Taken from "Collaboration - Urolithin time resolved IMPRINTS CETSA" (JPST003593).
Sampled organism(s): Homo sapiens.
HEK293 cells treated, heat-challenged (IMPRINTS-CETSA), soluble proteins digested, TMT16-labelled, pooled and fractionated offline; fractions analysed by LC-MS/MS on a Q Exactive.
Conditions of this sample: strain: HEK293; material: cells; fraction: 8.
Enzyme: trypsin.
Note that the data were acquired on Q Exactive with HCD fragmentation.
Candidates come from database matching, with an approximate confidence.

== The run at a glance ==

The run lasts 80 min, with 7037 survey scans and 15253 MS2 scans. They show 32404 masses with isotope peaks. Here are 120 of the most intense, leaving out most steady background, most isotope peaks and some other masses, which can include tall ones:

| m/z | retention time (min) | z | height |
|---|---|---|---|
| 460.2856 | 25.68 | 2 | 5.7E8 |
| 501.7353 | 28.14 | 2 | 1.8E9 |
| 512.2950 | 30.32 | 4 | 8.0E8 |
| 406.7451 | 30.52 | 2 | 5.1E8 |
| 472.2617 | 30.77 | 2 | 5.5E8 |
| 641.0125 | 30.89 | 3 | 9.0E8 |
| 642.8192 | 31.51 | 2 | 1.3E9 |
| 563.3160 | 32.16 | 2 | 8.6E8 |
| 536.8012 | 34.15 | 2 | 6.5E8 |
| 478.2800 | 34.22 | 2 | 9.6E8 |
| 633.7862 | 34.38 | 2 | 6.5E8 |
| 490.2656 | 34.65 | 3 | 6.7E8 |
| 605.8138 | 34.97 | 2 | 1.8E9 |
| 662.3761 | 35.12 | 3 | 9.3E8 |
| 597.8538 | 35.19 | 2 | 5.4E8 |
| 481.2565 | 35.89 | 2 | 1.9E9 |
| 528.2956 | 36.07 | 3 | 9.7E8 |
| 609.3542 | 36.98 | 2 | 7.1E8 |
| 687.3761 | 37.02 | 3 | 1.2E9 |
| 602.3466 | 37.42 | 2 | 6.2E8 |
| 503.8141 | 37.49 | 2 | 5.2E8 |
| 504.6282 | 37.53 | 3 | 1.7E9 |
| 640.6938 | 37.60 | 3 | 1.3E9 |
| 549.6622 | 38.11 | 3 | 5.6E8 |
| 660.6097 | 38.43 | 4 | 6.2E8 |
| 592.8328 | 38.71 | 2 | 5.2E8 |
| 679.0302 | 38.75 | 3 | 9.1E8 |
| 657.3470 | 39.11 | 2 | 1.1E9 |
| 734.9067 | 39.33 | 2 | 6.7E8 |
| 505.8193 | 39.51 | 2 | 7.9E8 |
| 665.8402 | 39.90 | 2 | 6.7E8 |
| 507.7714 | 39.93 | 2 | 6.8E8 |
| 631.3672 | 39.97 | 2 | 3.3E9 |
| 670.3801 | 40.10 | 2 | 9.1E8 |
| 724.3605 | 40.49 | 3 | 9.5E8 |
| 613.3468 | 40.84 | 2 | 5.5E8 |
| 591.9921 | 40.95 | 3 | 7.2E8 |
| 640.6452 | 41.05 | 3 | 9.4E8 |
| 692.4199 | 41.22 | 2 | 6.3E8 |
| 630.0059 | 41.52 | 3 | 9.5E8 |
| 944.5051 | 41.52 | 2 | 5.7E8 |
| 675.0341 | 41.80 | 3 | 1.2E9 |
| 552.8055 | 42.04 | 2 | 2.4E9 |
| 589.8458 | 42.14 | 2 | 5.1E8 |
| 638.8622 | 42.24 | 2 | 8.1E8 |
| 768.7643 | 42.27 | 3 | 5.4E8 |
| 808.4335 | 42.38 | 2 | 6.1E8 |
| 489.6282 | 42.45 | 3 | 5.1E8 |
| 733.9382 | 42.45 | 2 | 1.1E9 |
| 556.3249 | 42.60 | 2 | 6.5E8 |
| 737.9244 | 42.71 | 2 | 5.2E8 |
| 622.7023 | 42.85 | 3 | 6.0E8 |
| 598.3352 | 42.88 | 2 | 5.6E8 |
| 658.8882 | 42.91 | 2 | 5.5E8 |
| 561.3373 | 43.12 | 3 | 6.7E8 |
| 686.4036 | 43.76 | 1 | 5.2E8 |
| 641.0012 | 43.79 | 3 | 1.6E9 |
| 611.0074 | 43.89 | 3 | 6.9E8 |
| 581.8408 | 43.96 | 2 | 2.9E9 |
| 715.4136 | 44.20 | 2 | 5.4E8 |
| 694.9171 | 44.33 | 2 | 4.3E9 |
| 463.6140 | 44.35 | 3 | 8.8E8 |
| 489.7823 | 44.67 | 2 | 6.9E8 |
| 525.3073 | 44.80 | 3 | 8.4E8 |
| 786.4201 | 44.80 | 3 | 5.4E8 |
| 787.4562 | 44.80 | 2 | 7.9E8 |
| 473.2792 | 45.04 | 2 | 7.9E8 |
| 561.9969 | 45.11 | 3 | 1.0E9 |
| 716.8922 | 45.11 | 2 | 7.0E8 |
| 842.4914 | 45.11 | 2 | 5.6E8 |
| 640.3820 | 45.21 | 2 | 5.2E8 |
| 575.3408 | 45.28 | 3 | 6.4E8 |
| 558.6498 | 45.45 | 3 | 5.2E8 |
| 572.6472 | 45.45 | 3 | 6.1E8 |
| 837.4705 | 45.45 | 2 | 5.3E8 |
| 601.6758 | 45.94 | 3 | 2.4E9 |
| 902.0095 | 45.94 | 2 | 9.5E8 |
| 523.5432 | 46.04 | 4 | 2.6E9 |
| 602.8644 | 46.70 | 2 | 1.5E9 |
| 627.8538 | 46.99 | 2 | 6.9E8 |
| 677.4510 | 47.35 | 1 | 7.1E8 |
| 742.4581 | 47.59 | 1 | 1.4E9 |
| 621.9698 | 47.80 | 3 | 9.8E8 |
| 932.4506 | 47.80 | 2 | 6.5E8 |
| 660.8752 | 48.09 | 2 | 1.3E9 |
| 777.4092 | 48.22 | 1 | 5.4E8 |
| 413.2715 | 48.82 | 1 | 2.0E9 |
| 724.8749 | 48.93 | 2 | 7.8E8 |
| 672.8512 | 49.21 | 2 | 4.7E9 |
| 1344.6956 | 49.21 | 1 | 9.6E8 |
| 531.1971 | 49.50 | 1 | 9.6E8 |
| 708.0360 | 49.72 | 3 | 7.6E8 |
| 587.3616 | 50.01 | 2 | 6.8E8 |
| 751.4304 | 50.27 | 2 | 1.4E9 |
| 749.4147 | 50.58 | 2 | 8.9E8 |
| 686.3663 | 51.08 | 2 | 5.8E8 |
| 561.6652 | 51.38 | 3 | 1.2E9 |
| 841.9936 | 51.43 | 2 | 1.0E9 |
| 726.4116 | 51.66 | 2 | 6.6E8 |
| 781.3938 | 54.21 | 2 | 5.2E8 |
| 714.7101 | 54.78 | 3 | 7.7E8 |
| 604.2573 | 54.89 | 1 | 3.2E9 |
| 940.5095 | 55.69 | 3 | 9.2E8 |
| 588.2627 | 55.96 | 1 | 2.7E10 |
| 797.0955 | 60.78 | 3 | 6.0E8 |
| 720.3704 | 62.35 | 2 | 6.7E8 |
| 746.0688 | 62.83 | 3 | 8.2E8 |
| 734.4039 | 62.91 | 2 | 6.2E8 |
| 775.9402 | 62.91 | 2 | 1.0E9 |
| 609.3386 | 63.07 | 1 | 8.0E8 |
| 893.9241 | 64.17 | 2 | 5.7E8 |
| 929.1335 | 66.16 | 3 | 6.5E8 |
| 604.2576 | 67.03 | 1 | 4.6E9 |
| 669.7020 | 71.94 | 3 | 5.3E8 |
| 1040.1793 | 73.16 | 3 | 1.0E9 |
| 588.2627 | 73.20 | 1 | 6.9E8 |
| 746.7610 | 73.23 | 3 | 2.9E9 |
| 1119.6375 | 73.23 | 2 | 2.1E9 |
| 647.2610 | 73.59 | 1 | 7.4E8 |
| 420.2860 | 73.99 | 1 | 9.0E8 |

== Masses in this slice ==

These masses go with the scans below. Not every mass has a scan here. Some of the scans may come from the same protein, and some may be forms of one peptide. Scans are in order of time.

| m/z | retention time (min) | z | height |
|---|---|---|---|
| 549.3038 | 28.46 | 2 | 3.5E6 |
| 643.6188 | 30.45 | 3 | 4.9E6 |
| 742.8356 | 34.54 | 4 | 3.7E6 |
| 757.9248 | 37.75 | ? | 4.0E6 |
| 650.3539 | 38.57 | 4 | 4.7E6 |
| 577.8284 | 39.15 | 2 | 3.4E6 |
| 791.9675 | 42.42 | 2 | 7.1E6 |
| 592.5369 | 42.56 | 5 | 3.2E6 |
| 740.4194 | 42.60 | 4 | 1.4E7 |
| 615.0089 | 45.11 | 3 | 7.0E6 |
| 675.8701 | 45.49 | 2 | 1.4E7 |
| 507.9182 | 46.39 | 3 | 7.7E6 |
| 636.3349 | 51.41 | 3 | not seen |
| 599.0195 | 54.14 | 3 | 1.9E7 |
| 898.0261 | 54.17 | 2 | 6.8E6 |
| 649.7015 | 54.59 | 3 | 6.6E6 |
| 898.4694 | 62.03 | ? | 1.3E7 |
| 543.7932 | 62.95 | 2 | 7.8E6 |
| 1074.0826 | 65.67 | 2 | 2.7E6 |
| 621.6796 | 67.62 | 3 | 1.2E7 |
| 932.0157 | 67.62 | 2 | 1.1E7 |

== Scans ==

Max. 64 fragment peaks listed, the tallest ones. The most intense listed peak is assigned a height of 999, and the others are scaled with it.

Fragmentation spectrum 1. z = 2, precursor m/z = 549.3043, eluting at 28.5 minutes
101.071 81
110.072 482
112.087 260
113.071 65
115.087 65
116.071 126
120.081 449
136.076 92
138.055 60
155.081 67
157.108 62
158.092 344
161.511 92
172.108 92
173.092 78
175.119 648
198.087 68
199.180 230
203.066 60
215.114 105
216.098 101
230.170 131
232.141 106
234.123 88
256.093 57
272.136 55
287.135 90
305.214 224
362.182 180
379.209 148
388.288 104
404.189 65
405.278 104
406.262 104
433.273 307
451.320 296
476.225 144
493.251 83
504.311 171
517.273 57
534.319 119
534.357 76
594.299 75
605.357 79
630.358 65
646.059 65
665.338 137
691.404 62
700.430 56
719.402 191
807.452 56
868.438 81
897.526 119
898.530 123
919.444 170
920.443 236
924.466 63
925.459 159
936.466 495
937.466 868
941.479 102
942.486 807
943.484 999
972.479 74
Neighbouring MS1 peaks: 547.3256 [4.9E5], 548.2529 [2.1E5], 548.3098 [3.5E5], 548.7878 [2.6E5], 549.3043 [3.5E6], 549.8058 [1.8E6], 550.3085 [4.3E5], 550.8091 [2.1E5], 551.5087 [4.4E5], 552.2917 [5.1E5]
Call: [TMTpro]-QATNFGR
Conf.: confident, 99%
Assigned peaks: immonium Q = 101.071, immonium R-NH3 = 112.087, immonium F = 120.081, y1-H2O = 157.108, y1-NH3 = 158.092, y1 = 175.119, y2-NH3 = 215.114, y2 = 232.141, int ATN = 287.135, cleaved tag = 305.214, y3-NH3 = 362.182, y3 = 379.209, a1 = 405.278, b1 = 433.273, y4-NH3 = 476.225, y4 = 493.251, b2 = 504.311, y5 = 594.299, b3 = 605.357, y6 = 665.338, a4 = 691.404, b4 = 719.402

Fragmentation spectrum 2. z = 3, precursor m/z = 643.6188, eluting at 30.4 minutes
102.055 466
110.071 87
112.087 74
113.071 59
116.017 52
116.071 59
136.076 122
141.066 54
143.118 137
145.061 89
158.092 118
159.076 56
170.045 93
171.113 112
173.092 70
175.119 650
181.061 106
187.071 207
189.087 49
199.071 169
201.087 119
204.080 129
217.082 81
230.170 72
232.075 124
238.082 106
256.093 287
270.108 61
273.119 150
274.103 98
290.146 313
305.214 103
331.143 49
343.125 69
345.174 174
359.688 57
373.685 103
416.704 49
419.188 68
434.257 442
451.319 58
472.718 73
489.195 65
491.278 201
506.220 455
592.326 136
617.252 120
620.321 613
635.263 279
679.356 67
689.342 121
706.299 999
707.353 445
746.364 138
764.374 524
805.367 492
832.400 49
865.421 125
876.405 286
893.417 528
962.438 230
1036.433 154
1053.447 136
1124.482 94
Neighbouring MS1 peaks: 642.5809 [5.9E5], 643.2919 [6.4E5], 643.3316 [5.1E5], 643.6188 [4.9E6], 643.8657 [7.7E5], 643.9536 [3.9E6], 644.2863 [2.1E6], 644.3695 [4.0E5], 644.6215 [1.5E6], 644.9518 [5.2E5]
Call: [TMTpro]-EGESGEC[Carbamidomethyl]AVAESEDR
Conf.: confident, 99%
Assigned peaks: immonium E = 102.055, immonium R-NH3 = 112.087, int AV-CO = 143.118, int SG = 145.061, y1-NH3 = 158.092, int GE-CO = 159.076, int AV = 171.113, int AE-CO = 173.092, y1 = 175.119, int GE = 187.071, int ES-CO = 189.087, int ES-H2O = 199.071, int AE = 201.087, int C[Carbamidomethyl]A-CO = 204.080, int ES = 217.082, int C[Carbamidomethyl]A = 232.075, int GES-H2O = 256.093, y2-NH3 = 273.119, int GES = 274.103, y2 = 290.146, cleaved tag = 305.214, int C[Carbamidomethyl]AV = 331.143, y3 = 419.188, b1 = 434.257, y4-NH3 = 489.195, b2 = 491.278, y4 = 506.220, a3 = 592.326, y5-H2O = 617.252, b3 = 620.321, y5 = 635.263, a4 = 679.356, b4-H2O = 689.342, y6 = 706.299, b4 = 707.353, b5-H2O = 746.364, b5 = 764.374, y7 = 805.367, a6 = 865.421, y8 = 876.405, b6 = 893.417, y9 = 1036.433, b7 = 1053.447, b8 = 1124.482

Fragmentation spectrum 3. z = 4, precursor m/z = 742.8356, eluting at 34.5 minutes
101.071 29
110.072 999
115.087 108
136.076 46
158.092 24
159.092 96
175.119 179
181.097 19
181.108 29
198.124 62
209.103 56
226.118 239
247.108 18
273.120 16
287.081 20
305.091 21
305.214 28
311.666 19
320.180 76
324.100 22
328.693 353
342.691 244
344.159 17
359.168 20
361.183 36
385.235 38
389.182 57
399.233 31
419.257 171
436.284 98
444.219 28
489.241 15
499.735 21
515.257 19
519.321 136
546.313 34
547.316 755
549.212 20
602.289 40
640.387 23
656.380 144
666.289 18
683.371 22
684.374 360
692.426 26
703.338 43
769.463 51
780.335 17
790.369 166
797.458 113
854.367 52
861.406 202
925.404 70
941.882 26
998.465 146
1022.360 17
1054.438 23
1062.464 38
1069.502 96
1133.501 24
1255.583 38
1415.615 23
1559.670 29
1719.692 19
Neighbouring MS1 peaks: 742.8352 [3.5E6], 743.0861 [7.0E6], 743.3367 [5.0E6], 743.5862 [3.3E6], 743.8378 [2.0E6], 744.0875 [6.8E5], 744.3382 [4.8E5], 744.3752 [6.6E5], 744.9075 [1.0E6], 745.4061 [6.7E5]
Call: [TMTpro]-NQHIPQYC[Carbamidomethyl]GSC[Carbamidomethyl]WAHASTSAM[Oxidation]ADR
Conf.: confident, 99%
Assigned peaks: immonium Q = 101.071, immonium H = 110.072, immonium Y = 136.076, y1-NH3 = 158.092, immonium W = 159.092, y1 = 175.119, y3++ = 181.097, int AH-CO = 181.108, int PQ-CO = 198.124, int AH = 209.103, int PQ = 226.118, y2-NH3 = 273.120, int C[Carbamidomethyl]GS-H2O = 287.081, int C[Carbamidomethyl]GS = 305.091, cleaved tag = 305.214, int YC[Carbamidomethyl] = 324.100, b3++ = 342.691, y3-NH3 = 344.159, y3 = 361.183, int PQY = 389.182, b4++ = 399.233, b1 = 419.257, y4-CH4SO = 444.219, y5-CH4SO = 515.257, a2 = 519.321, b2 = 547.316, int PQYC[Carbamidomethyl] = 549.212, y6-CH4SO = 602.289, a3 = 656.380, y6 = 666.289, b3 = 684.374, y7-CH4SO = 703.338, a4 = 769.463, y8-CH4SO = 790.369, b4 = 797.458, y8 = 854.367, y9-CH4SO = 861.406, y9 = 925.404, y10-CH4SO = 998.465, y10 = 1062.464, y11-CH4SO = 1069.502, y11 = 1133.501, y12-CH4SO = 1255.583, y13-CH4SO = 1415.615, y15-CH4SO = 1559.670, y16-CH4SO = 1719.692

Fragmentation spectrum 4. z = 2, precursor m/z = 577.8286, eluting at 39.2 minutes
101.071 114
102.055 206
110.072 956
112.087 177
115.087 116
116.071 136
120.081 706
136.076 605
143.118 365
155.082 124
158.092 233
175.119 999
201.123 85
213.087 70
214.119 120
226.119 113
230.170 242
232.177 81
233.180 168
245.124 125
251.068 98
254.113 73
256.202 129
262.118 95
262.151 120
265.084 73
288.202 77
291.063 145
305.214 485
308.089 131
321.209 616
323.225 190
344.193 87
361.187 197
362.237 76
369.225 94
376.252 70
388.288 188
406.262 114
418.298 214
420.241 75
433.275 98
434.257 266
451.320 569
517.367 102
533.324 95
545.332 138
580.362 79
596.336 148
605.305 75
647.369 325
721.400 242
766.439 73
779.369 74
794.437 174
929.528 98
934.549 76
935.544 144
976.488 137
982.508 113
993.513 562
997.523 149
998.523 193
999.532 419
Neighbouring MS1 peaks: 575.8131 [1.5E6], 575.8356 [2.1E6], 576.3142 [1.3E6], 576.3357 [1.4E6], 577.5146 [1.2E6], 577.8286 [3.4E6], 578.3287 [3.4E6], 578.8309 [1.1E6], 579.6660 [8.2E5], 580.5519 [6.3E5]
Call: [TMTpro]-EVNFVSR
Conf.: confident, 99%
Assigned peaks: immonium E = 102.055, immonium R-NH3 = 112.087, immonium F = 120.081, y1-NH3 = 158.092, y1 = 175.119, y2-NH3 = 245.124, y2 = 262.151, cleaved tag = 305.214, y3-NH3 = 344.193, int VNF = 361.187, a1 = 406.262, b1 = 434.257, b2 = 533.324, y5-NH3 = 605.305, b3 = 647.369, y6 = 721.400, a4 = 766.439, b4 = 794.437

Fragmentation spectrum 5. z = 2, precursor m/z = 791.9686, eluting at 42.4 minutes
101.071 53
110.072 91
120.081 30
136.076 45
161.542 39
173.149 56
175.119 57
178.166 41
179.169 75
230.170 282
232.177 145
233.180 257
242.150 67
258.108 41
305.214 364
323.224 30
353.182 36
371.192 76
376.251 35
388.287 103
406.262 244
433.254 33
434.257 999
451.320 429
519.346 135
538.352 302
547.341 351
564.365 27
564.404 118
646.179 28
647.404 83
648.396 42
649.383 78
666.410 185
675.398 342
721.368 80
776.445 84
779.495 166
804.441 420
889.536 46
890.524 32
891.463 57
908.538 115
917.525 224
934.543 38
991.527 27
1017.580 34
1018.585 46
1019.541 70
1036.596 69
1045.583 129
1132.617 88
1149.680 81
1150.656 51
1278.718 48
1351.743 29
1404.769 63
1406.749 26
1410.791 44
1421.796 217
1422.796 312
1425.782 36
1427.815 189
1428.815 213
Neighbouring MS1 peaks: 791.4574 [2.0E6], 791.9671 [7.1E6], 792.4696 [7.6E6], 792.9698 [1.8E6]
Call: [TMTpro]-EIQELQSK[TMTpro]
Conf.: probable, 90%
Assigned peaks: immonium Q = 101.071, int IQ = 242.150, int QE = 258.108, cleaved tag = 305.214, int IQE-H2O = 353.182, int IQE = 371.192, a1 = 406.262, b1 = 434.257, y1 = 451.320, a2 = 519.346, y2 = 538.352, b2 = 547.341, a3 = 647.404, y3-H2O = 648.396, y3-NH3 = 649.383, y3 = 666.410, b3 = 675.398, a4 = 776.445, y4 = 779.495, b4 = 804.441, a5 = 889.536, y5-H2O = 890.524, y5 = 908.538, b5 = 917.525, y6-H2O = 1018.585, y6 = 1036.596, b6 = 1045.583, b7 = 1132.617, y7 = 1149.680

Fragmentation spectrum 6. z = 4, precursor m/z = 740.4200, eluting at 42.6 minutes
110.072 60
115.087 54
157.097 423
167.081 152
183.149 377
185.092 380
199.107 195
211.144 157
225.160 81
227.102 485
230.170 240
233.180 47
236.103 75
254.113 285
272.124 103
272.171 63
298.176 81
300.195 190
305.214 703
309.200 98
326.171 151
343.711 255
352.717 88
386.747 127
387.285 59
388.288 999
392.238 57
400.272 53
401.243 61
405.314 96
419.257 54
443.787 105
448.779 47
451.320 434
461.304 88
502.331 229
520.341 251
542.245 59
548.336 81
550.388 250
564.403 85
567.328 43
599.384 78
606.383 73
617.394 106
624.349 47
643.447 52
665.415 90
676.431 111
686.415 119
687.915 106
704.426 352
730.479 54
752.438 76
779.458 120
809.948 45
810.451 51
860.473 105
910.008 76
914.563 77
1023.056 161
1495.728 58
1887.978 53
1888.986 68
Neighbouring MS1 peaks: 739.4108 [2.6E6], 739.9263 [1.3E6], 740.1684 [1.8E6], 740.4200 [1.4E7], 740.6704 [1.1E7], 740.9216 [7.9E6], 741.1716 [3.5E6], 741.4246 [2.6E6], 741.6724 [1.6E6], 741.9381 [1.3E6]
Call: SPSK[TMTpro]PLPEVTDEYK[TMTpro]NDVK[TMTpro]
Conf.: confident, 99%
Assigned peaks: a2 = 157.097, b2-H2O = 167.081, b2 = 185.092, b3-H2O = 254.113, b3 = 272.124, cleaved tag = 305.214, int PEV = 326.171, b4-H2O++ = 343.711, b4++ = 352.717, b5-H2O++ = 392.238, b5++ = 401.243, b6-H2O++ = 448.779, y1 = 451.320, int PEVTD = 542.245, y2 = 550.388, int PSK[TMTpro]-H2O = 599.384, y5++ = 606.383, int PSK[TMTpro] = 617.394, int K[TMTpro]PL = 643.447, y3 = 665.415, a4 = 676.431, b4-H2O = 686.415, y6++ = 687.915, b4 = 704.426, int SK[TMTpro]PL = 730.479, y7++ = 752.438, y4 = 779.458, y8++ = 809.948, y8++ isotope = 810.451, y9++ = 860.473, y10++ = 910.008, b6 = 914.563, y12++ = 1023.056

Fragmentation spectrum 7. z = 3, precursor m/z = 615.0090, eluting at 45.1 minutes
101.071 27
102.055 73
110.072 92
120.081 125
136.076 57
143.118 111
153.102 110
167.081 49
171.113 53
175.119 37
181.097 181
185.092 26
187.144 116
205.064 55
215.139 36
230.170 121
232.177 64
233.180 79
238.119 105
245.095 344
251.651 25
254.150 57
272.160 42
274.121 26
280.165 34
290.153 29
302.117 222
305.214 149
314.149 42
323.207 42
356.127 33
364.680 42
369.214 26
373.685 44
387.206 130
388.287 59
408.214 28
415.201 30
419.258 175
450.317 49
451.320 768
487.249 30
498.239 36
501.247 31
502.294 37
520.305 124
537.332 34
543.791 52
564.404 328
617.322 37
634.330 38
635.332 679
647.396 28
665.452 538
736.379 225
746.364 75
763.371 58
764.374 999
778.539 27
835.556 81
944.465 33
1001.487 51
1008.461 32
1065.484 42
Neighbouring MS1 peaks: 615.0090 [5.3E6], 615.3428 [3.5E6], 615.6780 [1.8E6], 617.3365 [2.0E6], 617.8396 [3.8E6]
Call: [TMTpro]-NTDEPM[Oxidation]GITLK[TMTpro]
Conf.: confident, 99%
Assigned peaks: immonium E = 102.055, int GI-CO = 143.118, int GI = 171.113, int IT-CO = 187.144, int M[Oxidation]G = 205.064, int IT = 215.139, int PM[Oxidation] = 245.095, int GIT-H2O = 254.150, int GIT = 272.160, int PM[Oxidation]G = 302.117, cleaved tag = 305.214, int PM[Oxidation]GI = 415.201, b1 = 419.258, y1 = 451.320, b2-H2O = 502.294, b2 = 520.305, y2 = 564.404, b3-H2O = 617.322, b3 = 635.332, y3 = 665.452, a4 = 736.379, b4-H2O = 746.364, b4 = 764.374, y4 = 778.539, y5 = 835.556, b6-CH4SO = 944.465, b7-CH4SO = 1001.487, b6 = 1008.461, b7 = 1065.484

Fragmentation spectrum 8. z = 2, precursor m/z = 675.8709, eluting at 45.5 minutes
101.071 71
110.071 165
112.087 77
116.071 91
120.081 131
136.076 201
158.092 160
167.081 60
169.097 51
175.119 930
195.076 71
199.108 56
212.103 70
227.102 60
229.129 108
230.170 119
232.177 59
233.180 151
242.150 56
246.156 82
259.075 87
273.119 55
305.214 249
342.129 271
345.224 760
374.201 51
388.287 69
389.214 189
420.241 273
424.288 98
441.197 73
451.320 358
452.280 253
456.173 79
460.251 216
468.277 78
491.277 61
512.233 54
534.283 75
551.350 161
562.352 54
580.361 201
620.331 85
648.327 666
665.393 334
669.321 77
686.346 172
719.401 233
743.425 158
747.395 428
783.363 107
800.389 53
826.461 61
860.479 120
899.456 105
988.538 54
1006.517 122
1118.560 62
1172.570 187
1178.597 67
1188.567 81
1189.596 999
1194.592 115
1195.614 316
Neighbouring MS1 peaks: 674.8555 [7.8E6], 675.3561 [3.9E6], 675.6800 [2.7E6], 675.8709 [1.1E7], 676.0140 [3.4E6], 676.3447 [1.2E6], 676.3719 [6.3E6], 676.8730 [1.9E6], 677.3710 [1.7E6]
Call: [TMTpro]-FVNPEDVAR
Conf.: confident, 99%
Assigned peaks: immonium R-NH3 = 112.087, immonium F = 120.081, y1-NH3 = 158.092, y1 = 175.119, y2-NH3 = 229.129, y2 = 246.156, cleaved tag = 305.214, int PED = 342.129, y3 = 345.224, a1 = 424.288, int PEDV = 441.197, b1 = 452.280, int NPED = 456.173, y4 = 460.251, int PEDVA = 512.233, b2 = 551.350, b3 = 665.393, y6-NH3 = 669.321, y6 = 686.346, y7-NH3 = 783.363, y7 = 800.389, y8 = 899.456, b6 = 1006.517

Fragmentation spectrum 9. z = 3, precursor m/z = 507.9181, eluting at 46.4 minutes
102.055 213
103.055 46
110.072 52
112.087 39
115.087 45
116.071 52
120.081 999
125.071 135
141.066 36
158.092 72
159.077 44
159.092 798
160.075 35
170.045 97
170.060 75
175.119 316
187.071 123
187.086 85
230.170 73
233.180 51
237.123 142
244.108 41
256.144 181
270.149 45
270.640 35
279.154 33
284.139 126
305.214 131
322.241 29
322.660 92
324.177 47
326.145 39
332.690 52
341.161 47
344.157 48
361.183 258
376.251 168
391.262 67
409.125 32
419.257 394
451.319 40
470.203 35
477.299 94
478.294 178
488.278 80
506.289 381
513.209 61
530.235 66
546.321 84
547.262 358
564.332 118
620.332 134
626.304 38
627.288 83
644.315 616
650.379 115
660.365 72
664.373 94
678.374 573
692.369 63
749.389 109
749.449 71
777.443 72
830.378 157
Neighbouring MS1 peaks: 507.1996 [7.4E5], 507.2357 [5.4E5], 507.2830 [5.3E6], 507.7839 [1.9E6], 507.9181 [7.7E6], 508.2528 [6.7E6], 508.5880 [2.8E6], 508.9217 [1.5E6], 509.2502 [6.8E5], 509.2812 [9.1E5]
Call: [TMTpro]-NSWGEPWGER
Conf.: confident, 99%
Assigned peaks: immonium E = 102.055, immonium R-NH3 = 112.087, y1-NH3 = 158.092, int GE-CO = 159.077, immonium W = 159.092, y1 = 175.119, int GE = 187.071, int WG = 244.108, int PW-CO = 256.144, int PW = 284.139, cleaved tag = 305.214, y5++ = 322.660, int PWG = 341.161, y3-NH3 = 344.157, y3 = 361.183, a1 = 391.262, b1 = 419.257, int WGEP = 470.203, a2 = 478.294, b2-H2O = 488.278, b2 = 506.289, y4-NH3 = 530.235, y4 = 547.262, y5-H2O = 626.304, y5-NH3 = 627.288, y5 = 644.315, a3 = 664.373, b3 = 692.369, b4 = 749.389, y7 = 830.378

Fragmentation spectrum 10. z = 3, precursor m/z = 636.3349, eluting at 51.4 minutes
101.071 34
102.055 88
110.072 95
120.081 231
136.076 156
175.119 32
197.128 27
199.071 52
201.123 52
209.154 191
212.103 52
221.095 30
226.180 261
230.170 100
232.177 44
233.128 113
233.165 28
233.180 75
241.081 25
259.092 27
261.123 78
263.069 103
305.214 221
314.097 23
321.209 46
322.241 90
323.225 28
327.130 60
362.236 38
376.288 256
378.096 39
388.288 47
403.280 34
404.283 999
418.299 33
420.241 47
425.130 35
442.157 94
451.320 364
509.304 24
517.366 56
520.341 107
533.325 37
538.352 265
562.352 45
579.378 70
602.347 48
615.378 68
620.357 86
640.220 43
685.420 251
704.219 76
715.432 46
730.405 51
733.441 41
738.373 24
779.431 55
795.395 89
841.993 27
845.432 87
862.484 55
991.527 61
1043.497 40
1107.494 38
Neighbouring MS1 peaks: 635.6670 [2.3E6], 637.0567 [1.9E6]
Call: [TMTpro]-VPNDDM[Oxidation]DIFSK[TMTpro] isolated at M+2
Conf.: confident, 99%
Assigned peaks: immonium F = 120.081, int PN = 212.103, int DM[Oxidation] = 263.069, cleaved tag = 305.214, int PND = 327.130, a1 = 376.288, int DDM[Oxidation] = 378.096, b1 = 404.283, int PNDD = 442.157, y1 = 451.320, y2-H2O = 520.341, y2 = 538.352, b3 = 615.378, y3 = 685.420, int PNDDM[Oxidation]D = 704.219, b4 = 730.405, b5 = 845.432, b7-CH4SO = 1043.497, b7 = 1107.494

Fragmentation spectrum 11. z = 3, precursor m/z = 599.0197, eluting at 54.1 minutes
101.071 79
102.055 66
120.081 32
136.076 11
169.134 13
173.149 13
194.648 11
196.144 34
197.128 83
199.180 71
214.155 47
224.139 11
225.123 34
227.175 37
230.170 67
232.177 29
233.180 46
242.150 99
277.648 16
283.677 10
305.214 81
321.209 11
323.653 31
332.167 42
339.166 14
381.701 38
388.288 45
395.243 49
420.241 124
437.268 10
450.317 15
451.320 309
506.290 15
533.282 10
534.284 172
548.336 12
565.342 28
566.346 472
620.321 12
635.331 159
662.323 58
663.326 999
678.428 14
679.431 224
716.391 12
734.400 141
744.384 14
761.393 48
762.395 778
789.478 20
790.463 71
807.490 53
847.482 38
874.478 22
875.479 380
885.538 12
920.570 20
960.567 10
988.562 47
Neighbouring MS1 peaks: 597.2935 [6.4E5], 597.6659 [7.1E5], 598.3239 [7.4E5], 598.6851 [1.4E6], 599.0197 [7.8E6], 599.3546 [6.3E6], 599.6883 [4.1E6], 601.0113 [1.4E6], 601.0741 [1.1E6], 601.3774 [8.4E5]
Call: [TMTpro]-DNEVLLQIDK[TMTpro]
Conf.: confident, 99%
Assigned peaks: immonium Q = 101.071, immonium E = 102.055, int LL-CO = 199.180, int LQ-CO = 214.155, int LL = 227.175, int LQ = 242.150, y2++ = 283.677, cleaved tag = 305.214, y4-H2O++ = 395.243, b1 = 420.241, y1 = 451.320, a2 = 506.290, b2 = 534.284, y2-H2O = 548.336, y2 = 566.346, a3 = 635.331, b3 = 663.326, y3 = 679.431, a4 = 734.400, b4-H2O = 744.384, b4 = 762.395, y4-H2O = 789.478, y4-NH3 = 790.463, y4 = 807.490, a5 = 847.482, b5 = 875.479, y5 = 920.570, a6 = 960.567, b6 = 988.562

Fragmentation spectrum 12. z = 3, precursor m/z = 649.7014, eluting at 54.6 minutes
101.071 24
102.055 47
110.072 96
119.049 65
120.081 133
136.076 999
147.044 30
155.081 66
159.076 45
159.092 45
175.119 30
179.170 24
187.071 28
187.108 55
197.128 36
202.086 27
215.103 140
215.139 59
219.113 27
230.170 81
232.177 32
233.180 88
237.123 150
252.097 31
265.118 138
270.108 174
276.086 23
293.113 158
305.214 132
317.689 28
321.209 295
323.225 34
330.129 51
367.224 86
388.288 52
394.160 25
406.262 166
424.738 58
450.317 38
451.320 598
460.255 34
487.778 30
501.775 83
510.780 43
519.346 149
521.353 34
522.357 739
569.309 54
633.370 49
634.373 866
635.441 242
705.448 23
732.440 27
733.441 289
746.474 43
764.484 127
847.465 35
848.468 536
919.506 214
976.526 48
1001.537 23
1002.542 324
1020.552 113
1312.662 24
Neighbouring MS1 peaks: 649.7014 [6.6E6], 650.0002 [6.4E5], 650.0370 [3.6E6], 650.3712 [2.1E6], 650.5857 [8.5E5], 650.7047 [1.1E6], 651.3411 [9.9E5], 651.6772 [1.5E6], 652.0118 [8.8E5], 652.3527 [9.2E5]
Call: [TMTpro]-TLDVDATYEIAK[TMTpro]
Conf.: confident, 99%
Assigned peaks: immonium E = 102.055, immonium Y = 136.076, int DA-CO = 159.076, int DA = 187.071, int DV-CO = 187.108, int DV = 215.103, int TY-CO = 237.123, int TY = 265.118, int YE = 293.113, cleaved tag = 305.214, int DVD = 330.129, int TYE = 394.160, b1 = 406.262, y1 = 451.320, b2 = 519.346, y2 = 522.357, b3 = 634.373, y3 = 635.441, a4 = 705.448, b4 = 733.441, y4-H2O = 746.474, y4 = 764.484, b5 = 848.468, b6 = 919.506, b7-H2O = 1002.542, b7 = 1020.552, b9 = 1312.662

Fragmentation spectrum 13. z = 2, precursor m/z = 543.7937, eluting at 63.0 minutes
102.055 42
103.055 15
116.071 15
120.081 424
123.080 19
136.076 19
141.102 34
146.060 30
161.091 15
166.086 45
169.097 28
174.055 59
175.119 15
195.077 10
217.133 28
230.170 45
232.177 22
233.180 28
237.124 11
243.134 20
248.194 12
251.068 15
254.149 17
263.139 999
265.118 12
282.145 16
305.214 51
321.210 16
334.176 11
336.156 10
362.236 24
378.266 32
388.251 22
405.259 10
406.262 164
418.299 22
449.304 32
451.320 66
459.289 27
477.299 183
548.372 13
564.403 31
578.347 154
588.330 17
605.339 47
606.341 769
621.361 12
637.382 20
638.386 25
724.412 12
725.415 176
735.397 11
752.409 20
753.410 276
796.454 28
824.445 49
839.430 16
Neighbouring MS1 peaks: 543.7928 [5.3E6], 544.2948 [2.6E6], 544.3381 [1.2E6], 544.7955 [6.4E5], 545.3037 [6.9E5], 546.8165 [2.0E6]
Call: [TMTpro]-TAEFAPF
Conf.: confident, 99%
Assigned peaks: immonium E = 102.055, immonium F = 120.081, int AP-CO = 141.102, y1 = 166.086, int AP = 169.097, y2 = 263.139, cleaved tag = 305.214, y3 = 334.176, a1 = 378.266, b1 = 406.262, a2 = 449.304, b2-H2O = 459.289, b2 = 477.299, a3 = 578.347, b3-H2O = 588.330, b3 = 606.341, a4 = 725.415, b4-H2O = 735.397, b4 = 753.410, a5 = 796.454, b5 = 824.445

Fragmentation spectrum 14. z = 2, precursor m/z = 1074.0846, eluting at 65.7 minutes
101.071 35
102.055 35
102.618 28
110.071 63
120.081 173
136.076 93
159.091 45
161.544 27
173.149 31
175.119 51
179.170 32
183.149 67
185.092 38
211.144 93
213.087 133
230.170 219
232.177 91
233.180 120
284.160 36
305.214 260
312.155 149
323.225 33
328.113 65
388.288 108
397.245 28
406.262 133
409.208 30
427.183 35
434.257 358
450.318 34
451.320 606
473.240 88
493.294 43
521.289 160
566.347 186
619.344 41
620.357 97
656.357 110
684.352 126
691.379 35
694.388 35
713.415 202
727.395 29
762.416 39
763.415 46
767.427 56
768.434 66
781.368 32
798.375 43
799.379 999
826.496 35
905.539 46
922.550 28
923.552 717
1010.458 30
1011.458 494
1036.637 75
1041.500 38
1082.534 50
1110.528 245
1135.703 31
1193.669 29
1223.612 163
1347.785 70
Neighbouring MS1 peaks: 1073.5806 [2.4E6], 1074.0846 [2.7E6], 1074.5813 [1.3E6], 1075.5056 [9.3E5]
Call: [TMTpro]-ESYDPDVIPLFDK[TMTpro] isolated at M+1
Conf.: confident, 99%
Assigned peaks: immonium E = 102.055, immonium F = 120.081, immonium Y = 136.076, int IP-CO = 183.149, int DP-CO = 185.092, int IP = 211.144, int DP = 213.087, cleaved tag = 305.214, int PDV = 312.155, int DPD = 328.113, a1 = 406.262, int DPDV = 427.183, b1 = 434.257, y1 = 451.320, int PLFD = 473.240, a2 = 493.294, b2 = 521.289, y2 = 566.347, a3 = 656.357, b3 = 684.352, y3 = 713.415, b4-H2O = 781.368, b4 = 799.379, y4 = 826.496, y5-H2O = 905.539, y5 = 923.552, b6 = 1011.458, y6 = 1036.637, a7 = 1082.534, b7 = 1110.528, y7 = 1135.703, b8 = 1223.612, y9 = 1347.785

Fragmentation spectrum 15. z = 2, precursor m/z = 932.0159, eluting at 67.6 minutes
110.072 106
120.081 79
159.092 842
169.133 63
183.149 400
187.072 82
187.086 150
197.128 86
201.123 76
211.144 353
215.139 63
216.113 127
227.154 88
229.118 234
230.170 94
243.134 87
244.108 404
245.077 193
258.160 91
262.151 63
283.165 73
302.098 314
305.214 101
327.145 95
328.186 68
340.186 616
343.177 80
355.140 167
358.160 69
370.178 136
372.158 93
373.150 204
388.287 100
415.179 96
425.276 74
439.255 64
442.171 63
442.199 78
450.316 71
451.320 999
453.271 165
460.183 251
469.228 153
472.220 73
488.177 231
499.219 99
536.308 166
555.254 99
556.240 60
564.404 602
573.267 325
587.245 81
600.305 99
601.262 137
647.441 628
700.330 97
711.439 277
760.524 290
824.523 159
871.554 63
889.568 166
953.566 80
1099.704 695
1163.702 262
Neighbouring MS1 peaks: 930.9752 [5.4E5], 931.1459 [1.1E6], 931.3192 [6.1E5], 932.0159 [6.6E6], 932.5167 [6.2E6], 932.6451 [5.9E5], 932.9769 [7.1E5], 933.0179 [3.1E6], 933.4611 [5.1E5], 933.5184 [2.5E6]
Call: LDEGWVPLEIM[Oxidation]IK[TMTpro]
Conf.: confident, 99%
Assigned peaks: immonium W = 159.092, a2 = 201.123, b2 = 229.118, int DEG = 302.098, cleaved tag = 305.214, int PLE = 340.186, int GWV = 343.177, int EGW-H2O = 355.140, b3 = 358.160, int EGW = 373.150, b4 = 415.179, int VPLE = 439.255, y1 = 451.320, int PLEI = 453.271, int EGWV = 472.220, int DEGW = 488.177, y2 = 564.404, a5 = 573.267, int PLEIM[Oxidation] = 600.305, b5 = 601.262, y3-CH4SO = 647.441, b6 = 700.330, y3 = 711.439, y4-CH4SO = 760.524, y4 = 824.523, y5-CH4SO = 889.568, y5 = 953.566, y7-CH4SO = 1099.704, y7 = 1163.702

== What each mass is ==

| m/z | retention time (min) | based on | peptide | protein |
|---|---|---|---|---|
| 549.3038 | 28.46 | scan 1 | [TMTpro]-QATNFGR | DHPS |
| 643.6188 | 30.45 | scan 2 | [TMTpro]-EGESGEC[Carbamidomethyl]AVAESEDR | BOD1L1 |
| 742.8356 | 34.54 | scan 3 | [TMTpro]-NQHIPQYC[Carbamidomethyl]GSC[Carbamidomethyl]WAHASTSAM[Oxidation]ADR | CTSZ |
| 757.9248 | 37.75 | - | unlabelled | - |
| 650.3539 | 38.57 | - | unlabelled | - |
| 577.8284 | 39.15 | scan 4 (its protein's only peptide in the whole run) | [TMTpro]-EVNFVSR | N4BP1 (rests on one peptide) |
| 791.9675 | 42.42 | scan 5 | [TMTpro]-EIQELQSK[TMTpro] | - |
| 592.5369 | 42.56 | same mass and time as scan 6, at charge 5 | SPSK[TMTpro]PLPEVTDEYK[TMTpro]NDVK[TMTpro] | SSB |
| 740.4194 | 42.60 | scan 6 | SPSK[TMTpro]PLPEVTDEYK[TMTpro]NDVK[TMTpro] | SSB |
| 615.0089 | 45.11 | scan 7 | [TMTpro]-NTDEPM[Oxidation]GITLK[TMTpro] | CASK |
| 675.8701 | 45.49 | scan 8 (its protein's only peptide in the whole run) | [TMTpro]-FVNPEDVAR | HSPA14 (rests on one peptide) |
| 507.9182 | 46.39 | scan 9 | [TMTpro]-NSWGEPWGER | CTSZ |
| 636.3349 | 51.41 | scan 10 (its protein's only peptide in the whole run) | [TMTpro]-VPNDDM[Oxidation]DIFSK[TMTpro] isolated at M+2 | Uncharacterized protein FLJ45252 (Q6ZSR9) (rests on one peptide) |
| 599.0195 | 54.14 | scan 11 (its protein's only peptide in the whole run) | [TMTpro]-DNEVLLQIDK[TMTpro] | TBC1D13 (rests on one peptide) |
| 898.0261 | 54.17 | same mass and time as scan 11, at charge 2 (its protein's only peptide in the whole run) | [TMTpro]-DNEVLLQIDK[TMTpro] | TBC1D13 (rests on one peptide) |
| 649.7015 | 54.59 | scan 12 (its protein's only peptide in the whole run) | [TMTpro]-TLDVDATYEIAK[TMTpro] | LIG1 (or a close relative) (rests on one peptide) |
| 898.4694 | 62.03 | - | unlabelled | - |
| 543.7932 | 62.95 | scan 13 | [TMTpro]-TAEFAPF | CASK |
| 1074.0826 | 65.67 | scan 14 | [TMTpro]-ESYDPDVIPLFDK[TMTpro] isolated at M+1 | BOD1L1 |
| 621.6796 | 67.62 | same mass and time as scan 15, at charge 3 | LDEGWVPLEIM[Oxidation]IK[TMTpro] | SSB |
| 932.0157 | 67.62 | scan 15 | LDEGWVPLEIM[Oxidation]IK[TMTpro] | SSB |

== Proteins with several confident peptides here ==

- Scans 2 and 14: 2 peptides of Biorientation of chromosomes in cell division protein 1-like 1 (BOD1L1, Q8NFC6). These scans cover residues 1294-1306 and 1612-1626 of its 3051 residues.
- Scans 3 and 9: 2 peptides of Cathepsin Z (CTSZ, Q9UBR2). These scans cover residues 82-104 and 261-270 of its 303 residues.
- Scans 6 and 15: 2 peptides of Lupus La protein (SSB, P05455). These scans cover residues 42-54 and 92-109 of its 408 residues.
- Scans 7 and 13: 2 peptides of Peripheral plasma membrane protein CASK (CASK, O14936). These scans cover residues 496-506 and 847-853 of its 926 residues.